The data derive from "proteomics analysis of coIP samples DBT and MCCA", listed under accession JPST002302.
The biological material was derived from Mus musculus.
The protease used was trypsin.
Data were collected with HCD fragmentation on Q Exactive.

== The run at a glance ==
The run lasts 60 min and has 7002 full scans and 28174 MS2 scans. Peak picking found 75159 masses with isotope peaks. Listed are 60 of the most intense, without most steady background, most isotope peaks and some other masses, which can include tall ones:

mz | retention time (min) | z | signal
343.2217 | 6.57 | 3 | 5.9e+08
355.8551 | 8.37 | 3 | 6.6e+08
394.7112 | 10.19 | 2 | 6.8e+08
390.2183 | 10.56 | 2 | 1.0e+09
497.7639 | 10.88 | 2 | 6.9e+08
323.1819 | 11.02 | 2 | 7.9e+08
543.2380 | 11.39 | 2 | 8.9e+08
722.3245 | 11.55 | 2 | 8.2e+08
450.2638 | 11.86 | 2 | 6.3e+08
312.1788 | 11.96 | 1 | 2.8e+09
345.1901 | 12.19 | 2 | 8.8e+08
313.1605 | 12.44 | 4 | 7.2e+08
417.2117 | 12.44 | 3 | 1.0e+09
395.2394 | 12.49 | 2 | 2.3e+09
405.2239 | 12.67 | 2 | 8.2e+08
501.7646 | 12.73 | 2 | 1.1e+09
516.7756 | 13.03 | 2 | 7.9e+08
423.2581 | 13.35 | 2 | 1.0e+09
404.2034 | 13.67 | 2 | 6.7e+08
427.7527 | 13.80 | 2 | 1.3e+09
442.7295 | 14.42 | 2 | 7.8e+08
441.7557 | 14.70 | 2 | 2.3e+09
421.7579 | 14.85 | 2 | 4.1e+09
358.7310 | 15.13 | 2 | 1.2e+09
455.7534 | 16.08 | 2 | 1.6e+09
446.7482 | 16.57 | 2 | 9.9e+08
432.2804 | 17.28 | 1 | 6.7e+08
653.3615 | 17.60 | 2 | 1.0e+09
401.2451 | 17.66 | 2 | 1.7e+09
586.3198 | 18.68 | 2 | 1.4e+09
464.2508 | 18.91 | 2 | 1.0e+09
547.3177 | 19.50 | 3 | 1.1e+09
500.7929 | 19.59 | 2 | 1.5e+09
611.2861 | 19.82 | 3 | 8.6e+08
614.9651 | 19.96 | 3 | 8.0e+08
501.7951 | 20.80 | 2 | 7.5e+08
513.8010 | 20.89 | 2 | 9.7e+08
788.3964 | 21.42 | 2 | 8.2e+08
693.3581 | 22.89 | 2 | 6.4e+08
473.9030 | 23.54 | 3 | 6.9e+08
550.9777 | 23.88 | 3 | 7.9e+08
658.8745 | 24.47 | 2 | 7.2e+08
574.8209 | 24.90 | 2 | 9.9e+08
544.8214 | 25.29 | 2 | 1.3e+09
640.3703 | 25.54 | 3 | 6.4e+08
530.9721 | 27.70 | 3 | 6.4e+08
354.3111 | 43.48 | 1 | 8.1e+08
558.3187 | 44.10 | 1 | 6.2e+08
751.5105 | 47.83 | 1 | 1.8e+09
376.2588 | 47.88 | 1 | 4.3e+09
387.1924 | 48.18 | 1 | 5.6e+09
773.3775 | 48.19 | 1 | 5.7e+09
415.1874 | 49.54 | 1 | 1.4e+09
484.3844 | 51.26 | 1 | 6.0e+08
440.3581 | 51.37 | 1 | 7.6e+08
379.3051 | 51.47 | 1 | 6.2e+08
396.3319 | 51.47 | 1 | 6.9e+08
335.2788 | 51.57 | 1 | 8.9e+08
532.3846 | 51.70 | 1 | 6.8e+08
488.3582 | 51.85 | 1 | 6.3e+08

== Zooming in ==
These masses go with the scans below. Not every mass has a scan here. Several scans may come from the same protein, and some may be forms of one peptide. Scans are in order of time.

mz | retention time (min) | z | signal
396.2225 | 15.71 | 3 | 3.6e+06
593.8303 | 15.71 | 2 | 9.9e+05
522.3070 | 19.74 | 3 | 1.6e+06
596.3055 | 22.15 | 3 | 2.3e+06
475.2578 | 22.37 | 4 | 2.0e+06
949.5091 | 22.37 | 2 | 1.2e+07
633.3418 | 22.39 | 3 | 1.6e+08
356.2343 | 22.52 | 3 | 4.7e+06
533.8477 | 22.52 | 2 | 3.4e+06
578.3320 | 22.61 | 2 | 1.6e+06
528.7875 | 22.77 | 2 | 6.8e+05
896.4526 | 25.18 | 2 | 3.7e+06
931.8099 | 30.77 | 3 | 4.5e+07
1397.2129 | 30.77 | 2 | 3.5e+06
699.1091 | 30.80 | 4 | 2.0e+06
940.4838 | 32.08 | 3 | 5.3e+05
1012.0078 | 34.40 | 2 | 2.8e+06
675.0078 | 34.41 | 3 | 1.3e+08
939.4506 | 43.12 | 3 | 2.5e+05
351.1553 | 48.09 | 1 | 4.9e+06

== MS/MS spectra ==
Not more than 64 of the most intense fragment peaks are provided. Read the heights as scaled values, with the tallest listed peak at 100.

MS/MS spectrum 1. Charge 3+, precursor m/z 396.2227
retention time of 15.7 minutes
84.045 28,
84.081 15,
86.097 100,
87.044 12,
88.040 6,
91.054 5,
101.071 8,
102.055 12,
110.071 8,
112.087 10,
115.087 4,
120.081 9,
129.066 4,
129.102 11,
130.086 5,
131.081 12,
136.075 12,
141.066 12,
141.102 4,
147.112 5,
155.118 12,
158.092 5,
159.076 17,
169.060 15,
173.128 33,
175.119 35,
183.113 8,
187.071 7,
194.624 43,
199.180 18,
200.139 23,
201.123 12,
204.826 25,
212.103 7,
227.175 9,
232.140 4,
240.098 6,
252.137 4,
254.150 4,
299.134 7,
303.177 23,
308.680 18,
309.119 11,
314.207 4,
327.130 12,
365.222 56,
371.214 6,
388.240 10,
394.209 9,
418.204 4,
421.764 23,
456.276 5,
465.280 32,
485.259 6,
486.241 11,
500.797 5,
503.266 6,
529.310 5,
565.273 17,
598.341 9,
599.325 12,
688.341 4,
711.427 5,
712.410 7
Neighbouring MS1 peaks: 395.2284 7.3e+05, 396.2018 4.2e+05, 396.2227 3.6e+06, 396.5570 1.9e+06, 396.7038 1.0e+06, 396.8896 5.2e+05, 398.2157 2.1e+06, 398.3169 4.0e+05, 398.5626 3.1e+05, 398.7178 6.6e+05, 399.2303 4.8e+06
Interpretation: EGASILLDGRR
P(correct): 0.99
From: Methylmalonate-semialdehyde/malonate-semialdehyde dehydrogenase [acylating], mitochondrial (Aldh6a1, Q9EQ20)
Assignments: imm(E-H2O) = 84.05; imm(L/I) = 86.10; imm(D) = 88.04; internal GA-CO = 101.07; a1 = 102.06; imm(R-NH3) = 112.09; internal GA = 129.07; y1-NH3 = 158.09; a2 = 159.08; b2-H2O = 169.06; internal SI-CO = 173.13; y1 = 175.12; internal SI-H2O = 183.11; b2 = 187.07; y3++ = 194.62; internal IL-CO = 199.18; internal SI = 201.12; internal IL = 227.18; b3-H2O = 240.10; y4++ = 252.14; y5++ = 308.68; internal SIL = 314.21; b4-H2O = 327.13; y6++ = 365.22; y3-NH3 = 371.21; y3 = 388.24; y7++ = 421.76; y8-H2O++ = 456.28; y8++ = 465.28; y4-H2O = 485.26; y4-NH3 = 486.24; y9++ = 500.80; y4 = 503.27; y10++ = 529.31; y5-H2O = 598.34; y5-NH3 = 599.33; y6-H2O = 711.43; y6-NH3 = 712.41

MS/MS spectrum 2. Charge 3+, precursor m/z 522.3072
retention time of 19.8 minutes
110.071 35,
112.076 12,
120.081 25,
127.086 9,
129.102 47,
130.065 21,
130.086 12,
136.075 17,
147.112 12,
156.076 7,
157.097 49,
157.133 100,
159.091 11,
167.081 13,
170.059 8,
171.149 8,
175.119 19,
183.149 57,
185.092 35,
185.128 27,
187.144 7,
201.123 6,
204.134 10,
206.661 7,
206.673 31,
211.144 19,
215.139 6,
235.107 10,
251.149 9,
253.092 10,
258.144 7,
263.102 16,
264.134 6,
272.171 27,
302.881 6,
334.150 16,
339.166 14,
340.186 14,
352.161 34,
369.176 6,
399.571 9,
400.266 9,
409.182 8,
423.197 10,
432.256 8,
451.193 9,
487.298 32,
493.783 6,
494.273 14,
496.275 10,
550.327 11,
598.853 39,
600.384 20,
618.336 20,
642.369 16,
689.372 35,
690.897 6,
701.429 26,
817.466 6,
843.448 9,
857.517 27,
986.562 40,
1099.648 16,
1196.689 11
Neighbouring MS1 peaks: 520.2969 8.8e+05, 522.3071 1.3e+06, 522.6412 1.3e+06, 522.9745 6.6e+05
Interpretation: ALPSPIEK[Formyl]TISKPR
P(correct): 0.90
From: Ig-like domain-containing protein (Q9D8L4)
Assignments: a2 = 157.13; y1 = 175.12; b2 = 185.13; y2 = 272.17; internal PIE = 340.19; y3 = 400.27; y4 = 487.30; y8++ = 493.78; internal PIEK[Formyl] = 496.28; y9++ = 550.33; y10++ = 598.85; y5 = 600.38; y11++ = 642.37; y12++ = 690.90; y6 = 701.43; y7 = 857.52; y8 = 986.56; y9 = 1099.65; y10 = 1196.69

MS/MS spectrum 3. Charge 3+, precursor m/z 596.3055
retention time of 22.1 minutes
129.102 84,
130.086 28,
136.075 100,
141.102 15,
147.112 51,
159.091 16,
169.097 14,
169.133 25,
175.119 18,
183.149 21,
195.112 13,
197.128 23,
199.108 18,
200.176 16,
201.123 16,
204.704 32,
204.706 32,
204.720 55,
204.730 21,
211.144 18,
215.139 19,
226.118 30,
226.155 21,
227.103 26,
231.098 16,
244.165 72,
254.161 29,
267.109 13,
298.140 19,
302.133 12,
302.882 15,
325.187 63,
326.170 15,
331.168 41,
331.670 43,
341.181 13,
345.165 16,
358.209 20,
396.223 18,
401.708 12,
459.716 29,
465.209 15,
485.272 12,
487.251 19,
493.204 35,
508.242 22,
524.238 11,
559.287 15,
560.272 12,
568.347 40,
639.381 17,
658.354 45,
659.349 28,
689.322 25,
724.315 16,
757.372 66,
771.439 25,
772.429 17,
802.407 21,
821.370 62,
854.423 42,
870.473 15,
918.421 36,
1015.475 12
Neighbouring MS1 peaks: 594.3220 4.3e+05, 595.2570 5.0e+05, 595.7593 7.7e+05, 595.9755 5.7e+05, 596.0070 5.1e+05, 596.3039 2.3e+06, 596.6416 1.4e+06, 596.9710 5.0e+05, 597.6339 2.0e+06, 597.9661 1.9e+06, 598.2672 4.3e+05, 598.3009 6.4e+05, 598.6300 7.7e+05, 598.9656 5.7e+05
Interpretation: APQVYVLPPPAEEM[Oxidation]TK at M+1
P(correct): 0.90
From: Ig-like domain-containing protein (Q9D8L4)
Assignments: y1-H2O = 129.10; y1-NH3 = 130.09; imm(Y) = 136.08; a2 = 141.10; y1 = 147.11; b2 = 169.10; internal PAE = 298.14; internal PQV = 325.19; b4 = 396.22; y8++ = 459.72; y9++ = 508.24; y4 = 524.24; b5 = 559.29; b6 = 658.35; y6 = 724.32; y7-CH4SO = 757.37; b7 = 771.44; y7 = 821.37; y8-CH4SO = 854.42; y8 = 918.42; y9 = 1015.48

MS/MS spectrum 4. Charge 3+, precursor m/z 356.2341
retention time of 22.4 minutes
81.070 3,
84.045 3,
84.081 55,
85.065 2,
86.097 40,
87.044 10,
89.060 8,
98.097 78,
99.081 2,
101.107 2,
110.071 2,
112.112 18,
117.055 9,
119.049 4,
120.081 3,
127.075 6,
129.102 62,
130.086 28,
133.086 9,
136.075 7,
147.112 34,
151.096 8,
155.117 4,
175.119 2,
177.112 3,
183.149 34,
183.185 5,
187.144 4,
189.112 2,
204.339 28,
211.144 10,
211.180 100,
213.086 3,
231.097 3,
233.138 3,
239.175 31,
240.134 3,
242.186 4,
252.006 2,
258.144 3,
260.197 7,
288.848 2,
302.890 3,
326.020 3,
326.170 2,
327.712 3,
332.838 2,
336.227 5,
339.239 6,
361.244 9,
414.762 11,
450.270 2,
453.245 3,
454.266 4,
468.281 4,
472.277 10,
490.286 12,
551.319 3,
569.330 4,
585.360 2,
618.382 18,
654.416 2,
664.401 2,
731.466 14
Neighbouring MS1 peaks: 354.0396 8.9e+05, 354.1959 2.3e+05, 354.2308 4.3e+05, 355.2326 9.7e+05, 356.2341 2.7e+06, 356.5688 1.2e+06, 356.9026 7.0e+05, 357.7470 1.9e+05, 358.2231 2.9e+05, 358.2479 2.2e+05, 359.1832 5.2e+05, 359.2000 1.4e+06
Interpretation: [Delta:H(2)C(2)]-LVPLKETIK
P(correct): 0.85
Other contenders: something else 0.15
From: ATP synthase F(1) complex catalytic subunit beta, mitochondrial (Atp5f1b, P56480)
Assignments: imm(E-H2O) = 84.05; imm(K-NH3) = 84.08; imm(L/I) = 86.10; imm(K) = 101.11; a1 = 112.11; y1-H2O = 129.10; y1-NH3 = 130.09; y1 = 147.11; internal PL-CO = 183.15; internal PL = 211.14; a2 = 211.18; internal ET-H2O = 213.09; internal ET = 231.10; b2 = 239.18; internal KE-H2O = 240.13; y2-H2O = 242.19; internal KE = 258.14; y2 = 260.20; b3 = 336.23; internal PLK = 339.24; y3 = 361.24; y7++ = 414.76; internal PLKE = 468.28; y4-H2O = 472.28; y4 = 490.29; internal PLKET = 569.33; y5 = 618.38; y6 = 731.47

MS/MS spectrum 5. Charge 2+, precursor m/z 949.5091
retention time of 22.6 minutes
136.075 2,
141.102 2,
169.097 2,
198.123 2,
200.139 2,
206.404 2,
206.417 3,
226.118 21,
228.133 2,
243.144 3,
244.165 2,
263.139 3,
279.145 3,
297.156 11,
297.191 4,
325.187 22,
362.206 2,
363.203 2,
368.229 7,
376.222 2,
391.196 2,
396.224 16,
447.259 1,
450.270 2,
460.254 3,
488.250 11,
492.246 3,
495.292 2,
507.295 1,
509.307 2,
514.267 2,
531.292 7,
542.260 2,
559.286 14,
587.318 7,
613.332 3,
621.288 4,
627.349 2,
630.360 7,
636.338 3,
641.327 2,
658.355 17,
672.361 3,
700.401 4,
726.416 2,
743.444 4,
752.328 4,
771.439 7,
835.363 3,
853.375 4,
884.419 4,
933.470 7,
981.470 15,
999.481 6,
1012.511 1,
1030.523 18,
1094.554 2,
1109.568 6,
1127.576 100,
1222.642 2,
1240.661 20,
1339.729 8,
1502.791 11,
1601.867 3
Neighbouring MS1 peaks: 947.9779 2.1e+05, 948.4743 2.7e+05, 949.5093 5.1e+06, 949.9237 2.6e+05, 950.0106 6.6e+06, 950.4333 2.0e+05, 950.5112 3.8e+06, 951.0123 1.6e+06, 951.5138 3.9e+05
Interpretation: APQVYVLPPPAEEMTKK
P(correct): 0.99
From: Ig-like domain-containing protein (Q9D8L4)
Assignments: imm(Y) = 136.08; a2 = 141.10; b2 = 169.10; internal PQ-CO = 198.12; internal QV-CO = 200.14; internal PQ = 226.12; internal QV = 228.13; internal VY = 263.14; b3-H2O = 279.15; b3 = 297.16; internal PQV = 325.19; internal VYV = 362.21; internal PPPA = 363.20; a4 = 368.23; internal YVL = 376.22; internal QVY = 391.20; b4 = 396.22; internal PQVY = 488.25; internal PPPAE = 492.25; y4 = 507.30; a5 = 531.29; b5-NH3 = 542.26; b5 = 559.29; internal PQVYV = 587.32; internal PPPAEE = 621.29; a6 = 630.36; y5 = 636.34; b6-NH3 = 641.33; b6 = 658.36; internal PQVYVL = 700.40; a7 = 743.44; b7 = 771.44; y8 = 933.47; y9-H2O = 1012.51; y9 = 1030.52; y10-H2O = 1109.57; y10 = 1127.58; y11-H2O = 1222.64; y11 = 1240.66; y12 = 1339.73; y13 = 1502.79; y14 = 1601.87

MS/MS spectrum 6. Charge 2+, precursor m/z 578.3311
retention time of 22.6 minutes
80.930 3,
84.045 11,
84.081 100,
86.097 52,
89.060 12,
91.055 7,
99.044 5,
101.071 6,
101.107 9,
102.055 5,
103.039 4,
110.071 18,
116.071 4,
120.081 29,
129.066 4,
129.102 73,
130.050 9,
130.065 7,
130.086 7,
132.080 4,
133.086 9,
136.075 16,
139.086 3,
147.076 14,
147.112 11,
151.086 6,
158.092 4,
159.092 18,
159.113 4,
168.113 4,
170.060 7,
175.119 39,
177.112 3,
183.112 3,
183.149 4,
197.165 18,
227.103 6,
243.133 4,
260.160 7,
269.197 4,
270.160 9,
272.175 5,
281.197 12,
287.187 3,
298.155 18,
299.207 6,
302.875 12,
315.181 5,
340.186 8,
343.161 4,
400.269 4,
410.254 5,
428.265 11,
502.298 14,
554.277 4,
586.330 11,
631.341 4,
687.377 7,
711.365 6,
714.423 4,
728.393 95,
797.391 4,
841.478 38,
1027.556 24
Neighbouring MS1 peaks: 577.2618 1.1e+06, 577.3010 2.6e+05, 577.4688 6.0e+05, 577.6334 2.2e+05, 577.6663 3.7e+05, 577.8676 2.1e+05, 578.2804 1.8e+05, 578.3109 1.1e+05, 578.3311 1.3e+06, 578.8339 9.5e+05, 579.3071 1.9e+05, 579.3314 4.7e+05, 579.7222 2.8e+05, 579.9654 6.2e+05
Interpretation: KWLPELVDR
P(correct): 0.99
From: Methylmalonate-semialdehyde/malonate-semialdehyde dehydrogenase [acylating], mitochondrial (Aldh6a1, Q9EQ20)
Assignments: imm(E-H2O) = 84.05; imm(K-NH3) = 84.08; imm(L/I) = 86.10; a1 = 101.11; imm(E) = 102.06; y1-NH3 = 158.09; imm(W) = 159.09; y1 = 175.12; internal PE = 227.10; internal EL = 243.13; a2 = 287.19; b2-NH3 = 298.16; b2 = 315.18; internal LPE = 340.19; a3 = 400.27; b3-H2O = 410.25; b3 = 428.27; y4 = 502.30; internal PELVD = 554.28; y5 = 631.34; y6-NH3 = 711.37; y6 = 728.39; y7 = 841.48; y8 = 1027.56

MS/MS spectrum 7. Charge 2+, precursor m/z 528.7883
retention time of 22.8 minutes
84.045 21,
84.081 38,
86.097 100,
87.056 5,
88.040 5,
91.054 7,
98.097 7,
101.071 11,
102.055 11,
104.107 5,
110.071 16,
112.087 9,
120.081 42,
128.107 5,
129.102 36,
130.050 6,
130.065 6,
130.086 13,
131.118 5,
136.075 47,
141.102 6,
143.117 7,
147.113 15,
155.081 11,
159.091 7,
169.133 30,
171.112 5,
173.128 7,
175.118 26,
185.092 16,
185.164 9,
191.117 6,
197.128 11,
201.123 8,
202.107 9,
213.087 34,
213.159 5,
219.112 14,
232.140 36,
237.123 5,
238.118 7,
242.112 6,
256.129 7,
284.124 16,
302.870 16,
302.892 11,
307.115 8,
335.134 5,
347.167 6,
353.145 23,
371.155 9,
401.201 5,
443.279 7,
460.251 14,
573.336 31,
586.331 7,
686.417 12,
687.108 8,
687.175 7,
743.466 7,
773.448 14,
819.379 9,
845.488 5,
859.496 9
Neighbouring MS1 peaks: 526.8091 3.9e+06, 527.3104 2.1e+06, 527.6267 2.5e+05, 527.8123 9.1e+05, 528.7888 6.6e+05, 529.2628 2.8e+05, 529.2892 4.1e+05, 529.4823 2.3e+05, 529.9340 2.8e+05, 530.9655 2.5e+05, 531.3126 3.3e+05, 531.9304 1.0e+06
Interpretation: [Delta:H(2)C(2)]-EGASILLDGR
P(correct): 0.85
Other contenders: something else 0.15
From: Methylmalonate-semialdehyde/malonate-semialdehyde dehydrogenase [acylating], mitochondrial (Aldh6a1, Q9EQ20)
Assignments: imm(E-H2O) = 84.05; imm(L/I) = 86.10; imm(D) = 88.04; imm(E) = 102.06; imm(R-NH3) = 112.09; y1 = 175.12; a2 = 185.09; b2 = 213.09; y2 = 232.14; a3 = 256.13; b3 = 284.12; y3 = 347.17; b4-H2O = 353.15; b4 = 371.16; y4 = 460.25; y5 = 573.34; y6 = 686.42; y7 = 773.45

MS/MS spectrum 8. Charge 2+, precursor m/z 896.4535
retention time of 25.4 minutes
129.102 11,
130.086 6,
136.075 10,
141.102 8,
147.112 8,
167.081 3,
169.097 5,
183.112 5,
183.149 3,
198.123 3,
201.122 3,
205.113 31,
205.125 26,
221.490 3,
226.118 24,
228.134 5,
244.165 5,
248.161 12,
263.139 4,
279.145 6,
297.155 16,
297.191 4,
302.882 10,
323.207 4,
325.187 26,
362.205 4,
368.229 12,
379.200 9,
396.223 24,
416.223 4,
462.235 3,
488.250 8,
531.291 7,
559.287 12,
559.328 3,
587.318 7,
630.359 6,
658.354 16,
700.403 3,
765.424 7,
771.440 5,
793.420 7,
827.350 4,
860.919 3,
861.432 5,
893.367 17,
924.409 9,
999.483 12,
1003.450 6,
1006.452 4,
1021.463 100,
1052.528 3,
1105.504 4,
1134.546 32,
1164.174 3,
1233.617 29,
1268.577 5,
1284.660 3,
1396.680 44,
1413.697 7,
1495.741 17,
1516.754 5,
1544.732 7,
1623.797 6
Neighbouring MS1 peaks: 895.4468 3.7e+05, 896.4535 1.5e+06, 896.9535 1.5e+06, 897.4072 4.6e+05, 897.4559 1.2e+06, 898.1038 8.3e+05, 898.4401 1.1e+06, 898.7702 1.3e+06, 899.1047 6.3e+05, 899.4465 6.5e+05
Against scan 5, this peptide measures about 106.11 Da lighter. The peaks in common include scan 5's b2, b3, b4, b5, b6 and b7. Shifted by that mass: that scan's y8 to 827.35 (y7 here), y9 to 924.41 (y8 here), y10 to 1021.46 (y9 here), y11 to 1134.55 (y10 here), y12 to 1233.62 (y11 here).
Interpretation: APQVYVLPPPAEEMTK with a sodium ion in place of a proton (+21.982 Da); the site is not settled
P(correct): 0.90
From: Ig-like domain-containing protein (Q9D8L4)
Assignments: y1-H2O = 129.10; y1-NH3 = 130.09; imm(Y) = 136.08; a2 = 141.10; y1 = 147.11; b2 = 169.10; internal PQ-CO = 198.12; internal PQ = 226.12; internal QV = 228.13; y2 = 248.16; internal VY = 263.14; b3-H2O = 279.15; b3 = 297.16; internal PQV = 325.19; internal VYV = 362.21; a4 = 368.23; y3 = 379.20; b4 = 396.22; internal PQVY = 488.25; a5 = 531.29; b5 = 559.29; internal PQVYV = 587.32; a6 = 630.36; b6 = 658.35; internal PQVYVL = 700.40; b7 = 771.44; y7 = 827.35; y8 = 924.41; y9-H2O = 1003.45; y9 = 1021.46; y10 = 1134.55; y11 = 1233.62; b12 = 1284.66; y12 = 1396.68; b13 = 1413.70; y13 = 1495.74; a14 = 1516.75; b14 = 1544.73; y14 = 1623.80

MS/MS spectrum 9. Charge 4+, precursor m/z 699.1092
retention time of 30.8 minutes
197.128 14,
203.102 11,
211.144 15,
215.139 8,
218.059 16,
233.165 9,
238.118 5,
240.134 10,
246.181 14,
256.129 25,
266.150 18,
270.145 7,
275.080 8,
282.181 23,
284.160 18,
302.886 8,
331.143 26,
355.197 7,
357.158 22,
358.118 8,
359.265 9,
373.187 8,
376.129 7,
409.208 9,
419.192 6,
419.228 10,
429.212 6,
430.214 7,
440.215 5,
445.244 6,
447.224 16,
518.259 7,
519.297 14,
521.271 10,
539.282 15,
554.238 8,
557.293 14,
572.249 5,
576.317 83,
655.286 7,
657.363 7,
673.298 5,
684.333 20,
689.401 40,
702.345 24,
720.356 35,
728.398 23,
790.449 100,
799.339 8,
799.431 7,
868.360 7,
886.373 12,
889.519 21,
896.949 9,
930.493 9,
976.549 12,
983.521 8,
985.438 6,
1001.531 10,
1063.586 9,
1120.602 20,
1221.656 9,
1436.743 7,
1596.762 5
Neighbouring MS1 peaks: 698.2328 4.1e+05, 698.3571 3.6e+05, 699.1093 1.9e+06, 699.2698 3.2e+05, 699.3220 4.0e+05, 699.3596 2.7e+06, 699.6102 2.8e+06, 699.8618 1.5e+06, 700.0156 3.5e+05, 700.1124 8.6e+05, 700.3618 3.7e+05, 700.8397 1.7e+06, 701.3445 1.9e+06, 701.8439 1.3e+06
Interpretation: TTAPSVYPLAPVC[Carbamidomethyl]GGTTGSSVTLGC[Carbamidomethyl]LVK
P(correct): 0.99
From: Ig-like domain-containing protein (Q9D8L4)
Assignments: internal PV = 197.13; b2 = 203.10; internal PL = 211.14; internal TL = 215.14; internal C[Carbamidomethyl]G = 218.06; y2 = 246.18; b3-H2O = 256.13; internal PSV-H2O = 266.15; internal TAP = 270.15; internal C[Carbamidomethyl]GG = 275.08; internal PLA = 282.18; internal PSV = 284.16; internal LGC[Carbamidomethyl] = 331.14; internal APSV = 355.20; internal PVC[Carbamidomethyl] = 357.16; y3 = 359.27; internal C[Carbamidomethyl]GGT = 376.13; internal GC[Carbamidomethyl]LV = 430.21; b5-H2O = 440.22; internal YPLA = 445.24; internal PSVY = 447.22; y4 = 519.30; b6-H2O = 539.28; b6 = 557.29; internal PVC[Carbamidomethyl]GGT = 572.25; y5 = 576.32; internal PSVYPL = 657.36; y6 = 689.40; b7-H2O = 702.35; b7 = 720.36; y7 = 790.45; y8 = 889.52; y18++ = 896.95; b9 = 930.49; y9 = 976.55; b10-H2O = 983.52; b10 = 1001.53; y10 = 1063.59; y11 = 1120.60; y12 = 1221.66; y15 = 1436.74; y16 = 1596.76

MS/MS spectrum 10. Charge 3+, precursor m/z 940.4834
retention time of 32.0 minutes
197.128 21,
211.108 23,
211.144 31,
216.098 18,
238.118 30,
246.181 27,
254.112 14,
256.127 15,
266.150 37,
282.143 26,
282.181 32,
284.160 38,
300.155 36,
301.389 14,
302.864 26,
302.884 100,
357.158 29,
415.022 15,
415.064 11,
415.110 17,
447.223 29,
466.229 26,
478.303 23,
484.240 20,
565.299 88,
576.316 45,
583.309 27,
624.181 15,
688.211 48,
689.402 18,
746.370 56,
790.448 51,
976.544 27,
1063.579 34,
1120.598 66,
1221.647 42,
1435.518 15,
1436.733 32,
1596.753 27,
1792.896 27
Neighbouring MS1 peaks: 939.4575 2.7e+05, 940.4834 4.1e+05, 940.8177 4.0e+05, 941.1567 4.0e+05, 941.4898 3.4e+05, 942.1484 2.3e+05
Against scan 9, the neutral mass is about 26.02 Da heavier. The peaks in common include that scan's y6, y7, y9, y10, y11, y12, y15 and y16. Shifted by that mass: that scan's b6 to 583.31, b7 to 746.37.
Interpretation: [Delta:H(2)C(2)]-TTAPSVYPLAPVC[Carbamidomethyl]GGTTGSSVTLGC[Carbamidomethyl]LVK
P(correct): 0.90
From: Ig-like domain-containing protein (Q9D8L4)
Assignments: internal PV = 197.13; b2-H2O = 211.11; internal PL = 211.14; internal GGT = 216.10; internal APS-H2O = 238.12; y2 = 246.18; internal APS = 256.13; internal PSV-H2O = 266.15; b3-H2O = 282.14; internal PLA = 282.18; internal PSV = 284.16; b3 = 300.16; internal PVC[Carbamidomethyl] = 357.16; internal PSVY = 447.22; b5-H2O = 466.23; internal PLAPV = 478.30; b5 = 484.24; b6-H2O = 565.30; y5 = 576.32; b6 = 583.31; y6 = 689.40; b7 = 746.37; y7 = 790.45; y9 = 976.54; y10 = 1063.58; y11 = 1120.60; y12 = 1221.65; y15 = 1436.73; y16 = 1596.75; y18 = 1792.90

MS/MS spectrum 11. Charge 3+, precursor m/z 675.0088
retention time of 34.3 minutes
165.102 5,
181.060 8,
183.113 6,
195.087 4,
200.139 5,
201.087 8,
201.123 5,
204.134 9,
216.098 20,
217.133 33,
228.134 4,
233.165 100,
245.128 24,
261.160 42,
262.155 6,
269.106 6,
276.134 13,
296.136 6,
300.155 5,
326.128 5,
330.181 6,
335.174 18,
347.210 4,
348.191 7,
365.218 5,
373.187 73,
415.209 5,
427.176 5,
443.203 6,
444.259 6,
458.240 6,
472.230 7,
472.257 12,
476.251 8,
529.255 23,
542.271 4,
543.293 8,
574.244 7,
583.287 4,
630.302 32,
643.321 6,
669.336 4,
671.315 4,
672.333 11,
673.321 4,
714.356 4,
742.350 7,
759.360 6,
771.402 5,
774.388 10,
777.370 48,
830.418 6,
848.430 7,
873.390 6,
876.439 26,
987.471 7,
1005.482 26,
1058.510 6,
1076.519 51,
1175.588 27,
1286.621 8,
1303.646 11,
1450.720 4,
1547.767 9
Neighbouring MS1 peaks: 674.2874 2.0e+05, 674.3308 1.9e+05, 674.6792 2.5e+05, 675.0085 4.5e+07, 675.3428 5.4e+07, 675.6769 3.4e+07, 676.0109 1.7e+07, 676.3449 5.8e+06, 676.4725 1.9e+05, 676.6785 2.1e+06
Interpretation: FLSQPFQVAEVFTGHMGK
P(correct): 0.99
From: ATP synthase F(1) complex catalytic subunit beta, mitochondrial (Atp5f1b, P56480)
Assignments: internal LS-H2O = 183.11; internal GH = 195.09; internal QV-CO = 200.14; internal AE = 201.09; internal LS = 201.12; y2 = 204.13; internal SQ = 216.10; internal PF-CO = 217.13; internal QV = 228.13; a2 = 233.17; internal PF = 245.13; b2 = 261.16; internal HM = 269.11; internal FQ = 276.13; internal TGH = 296.14; internal VAE = 300.16; internal GHM = 326.13; b3-H2O = 330.18; y3 = 335.17; b3 = 348.19; internal QPF = 373.19; internal TGHM = 427.18; internal FTGH = 443.20; b4-H2O = 458.24; y4 = 472.23; internal PFQV = 472.26; b4 = 476.25; y5 = 529.26; internal PFQVA = 543.29; y6 = 630.30; y12-H2O++ = 643.32; prec-NH3+++ = 669.34; internal PFQVAE = 672.33; y7-H2O = 759.36; y14++ = 774.39; y7 = 777.37; b7-H2O = 830.42; b7 = 848.43; y8 = 876.44; y9-H2O = 987.47; y9 = 1005.48; y10-H2O = 1058.51; y10 = 1076.52; y11 = 1175.59; y12-NH3 = 1286.62; y12 = 1303.65; y13 = 1450.72; y14 = 1547.77

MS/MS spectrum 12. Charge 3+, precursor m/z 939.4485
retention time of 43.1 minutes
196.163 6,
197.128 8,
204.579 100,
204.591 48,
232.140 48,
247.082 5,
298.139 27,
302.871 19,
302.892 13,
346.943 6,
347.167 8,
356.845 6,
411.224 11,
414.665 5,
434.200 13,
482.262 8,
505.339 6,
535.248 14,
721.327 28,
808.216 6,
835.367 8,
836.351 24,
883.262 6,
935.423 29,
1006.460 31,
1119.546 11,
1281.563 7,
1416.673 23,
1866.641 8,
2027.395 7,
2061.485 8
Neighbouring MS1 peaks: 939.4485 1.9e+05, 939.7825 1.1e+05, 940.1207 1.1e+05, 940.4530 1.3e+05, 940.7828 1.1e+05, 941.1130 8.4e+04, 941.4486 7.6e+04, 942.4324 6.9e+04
Interpretation: EFSLTC[Carbamidomethyl]MITGFLPAEIAVDWTSN[Deamidated]GR
P(correct): 0.90
From: Ig-like domain-containing protein (Q9D8L4)
Assignments: y2 = 232.14; internal PAE = 298.14; y3 = 347.17; internal LPAE = 411.22; y4 = 434.20; internal PAEIA = 482.26; y5 = 535.25; y6 = 721.33; y7 = 836.35; y8 = 935.42; y9 = 1006.46; y10 = 1119.55; y13 = 1416.67

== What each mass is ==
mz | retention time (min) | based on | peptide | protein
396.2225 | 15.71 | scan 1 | EGASILLDGRR | Aldh6a1
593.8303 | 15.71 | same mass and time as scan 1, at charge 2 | EGASILLDGRR | Aldh6a1
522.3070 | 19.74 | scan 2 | ALPSPIEK[Formyl]TISKPR | Ig-like domain-containing protein (Q9D8L4)
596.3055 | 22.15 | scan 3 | APQVYVLPPPAEEM[Oxidation]TK at M+1 | Ig-like domain-containing protein (Q9D8L4)
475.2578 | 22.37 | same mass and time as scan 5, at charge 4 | APQVYVLPPPAEEMTKK | Ig-like domain-containing protein (Q9D8L4)
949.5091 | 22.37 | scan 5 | APQVYVLPPPAEEMTKK | Ig-like domain-containing protein (Q9D8L4)
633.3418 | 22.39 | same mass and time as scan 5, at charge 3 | APQVYVLPPPAEEMTKK | Ig-like domain-containing protein (Q9D8L4)
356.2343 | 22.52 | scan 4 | [Delta:H(2)C(2)]-LVPLKETIK | Atp5f1b
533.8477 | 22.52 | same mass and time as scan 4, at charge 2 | [Delta:H(2)C(2)]-LVPLKETIK | Atp5f1b
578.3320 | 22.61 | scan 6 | KWLPELVDR | Aldh6a1
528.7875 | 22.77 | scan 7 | [Delta:H(2)C(2)]-EGASILLDGR | Aldh6a1
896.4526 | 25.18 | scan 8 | APQVYVLPPPAEEMTK with a sodium ion in place of a proton (+21.982 Da); the site is not settled | Ig-like domain-containing protein (Q9D8L4)
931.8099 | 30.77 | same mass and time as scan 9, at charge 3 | TTAPSVYPLAPVC[Carbamidomethyl]GGTTGSSVTLGC[Carbamidomethyl]LVK | Ig-like domain-containing protein (Q9D8L4)
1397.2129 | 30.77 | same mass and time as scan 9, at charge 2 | TTAPSVYPLAPVC[Carbamidomethyl]GGTTGSSVTLGC[Carbamidomethyl]LVK | Ig-like domain-containing protein (Q9D8L4)
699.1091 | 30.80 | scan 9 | TTAPSVYPLAPVC[Carbamidomethyl]GGTTGSSVTLGC[Carbamidomethyl]LVK | Ig-like domain-containing protein (Q9D8L4)
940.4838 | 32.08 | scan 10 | [Delta:H(2)C(2)]-TTAPSVYPLAPVC[Carbamidomethyl]GGTTGSSVTLGC[Carbamidomethyl]LVK | Ig-like domain-containing protein (Q9D8L4)
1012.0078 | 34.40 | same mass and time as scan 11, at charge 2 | FLSQPFQVAEVFTGHMGK | Atp5f1b
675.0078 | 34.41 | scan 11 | FLSQPFQVAEVFTGHMGK | Atp5f1b
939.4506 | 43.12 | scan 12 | EFSLTC[Carbamidomethyl]MITGFLPAEIAVDWTSN[Deamidated]GR | Ig-like domain-containing protein (Q9D8L4)
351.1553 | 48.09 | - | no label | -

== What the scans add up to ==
- Scans 1, 6 and 7: 3 peptides of Methylmalonate-semialdehyde/malonate-semialdehyde dehydrogenase [acylating], mitochondrial (Aldh6a1, Q9EQ20). These scans cover residues 331-339 and 377-387 of its 535 residues.
- Scans 2, 3, 5, 8, 9, 10 and 12: 5 peptides of Ig-like domain-containing protein (Q9D8L4). These scans cover residues 141-168, 353-366 and 371-412 of its 473 residues.
- Scans 4 and 11: 2 peptides of ATP synthase F(1) complex catalytic subunit beta, mitochondrial (Atp5f1b, P56480). These scans cover residues 463-489 of its 529 residues.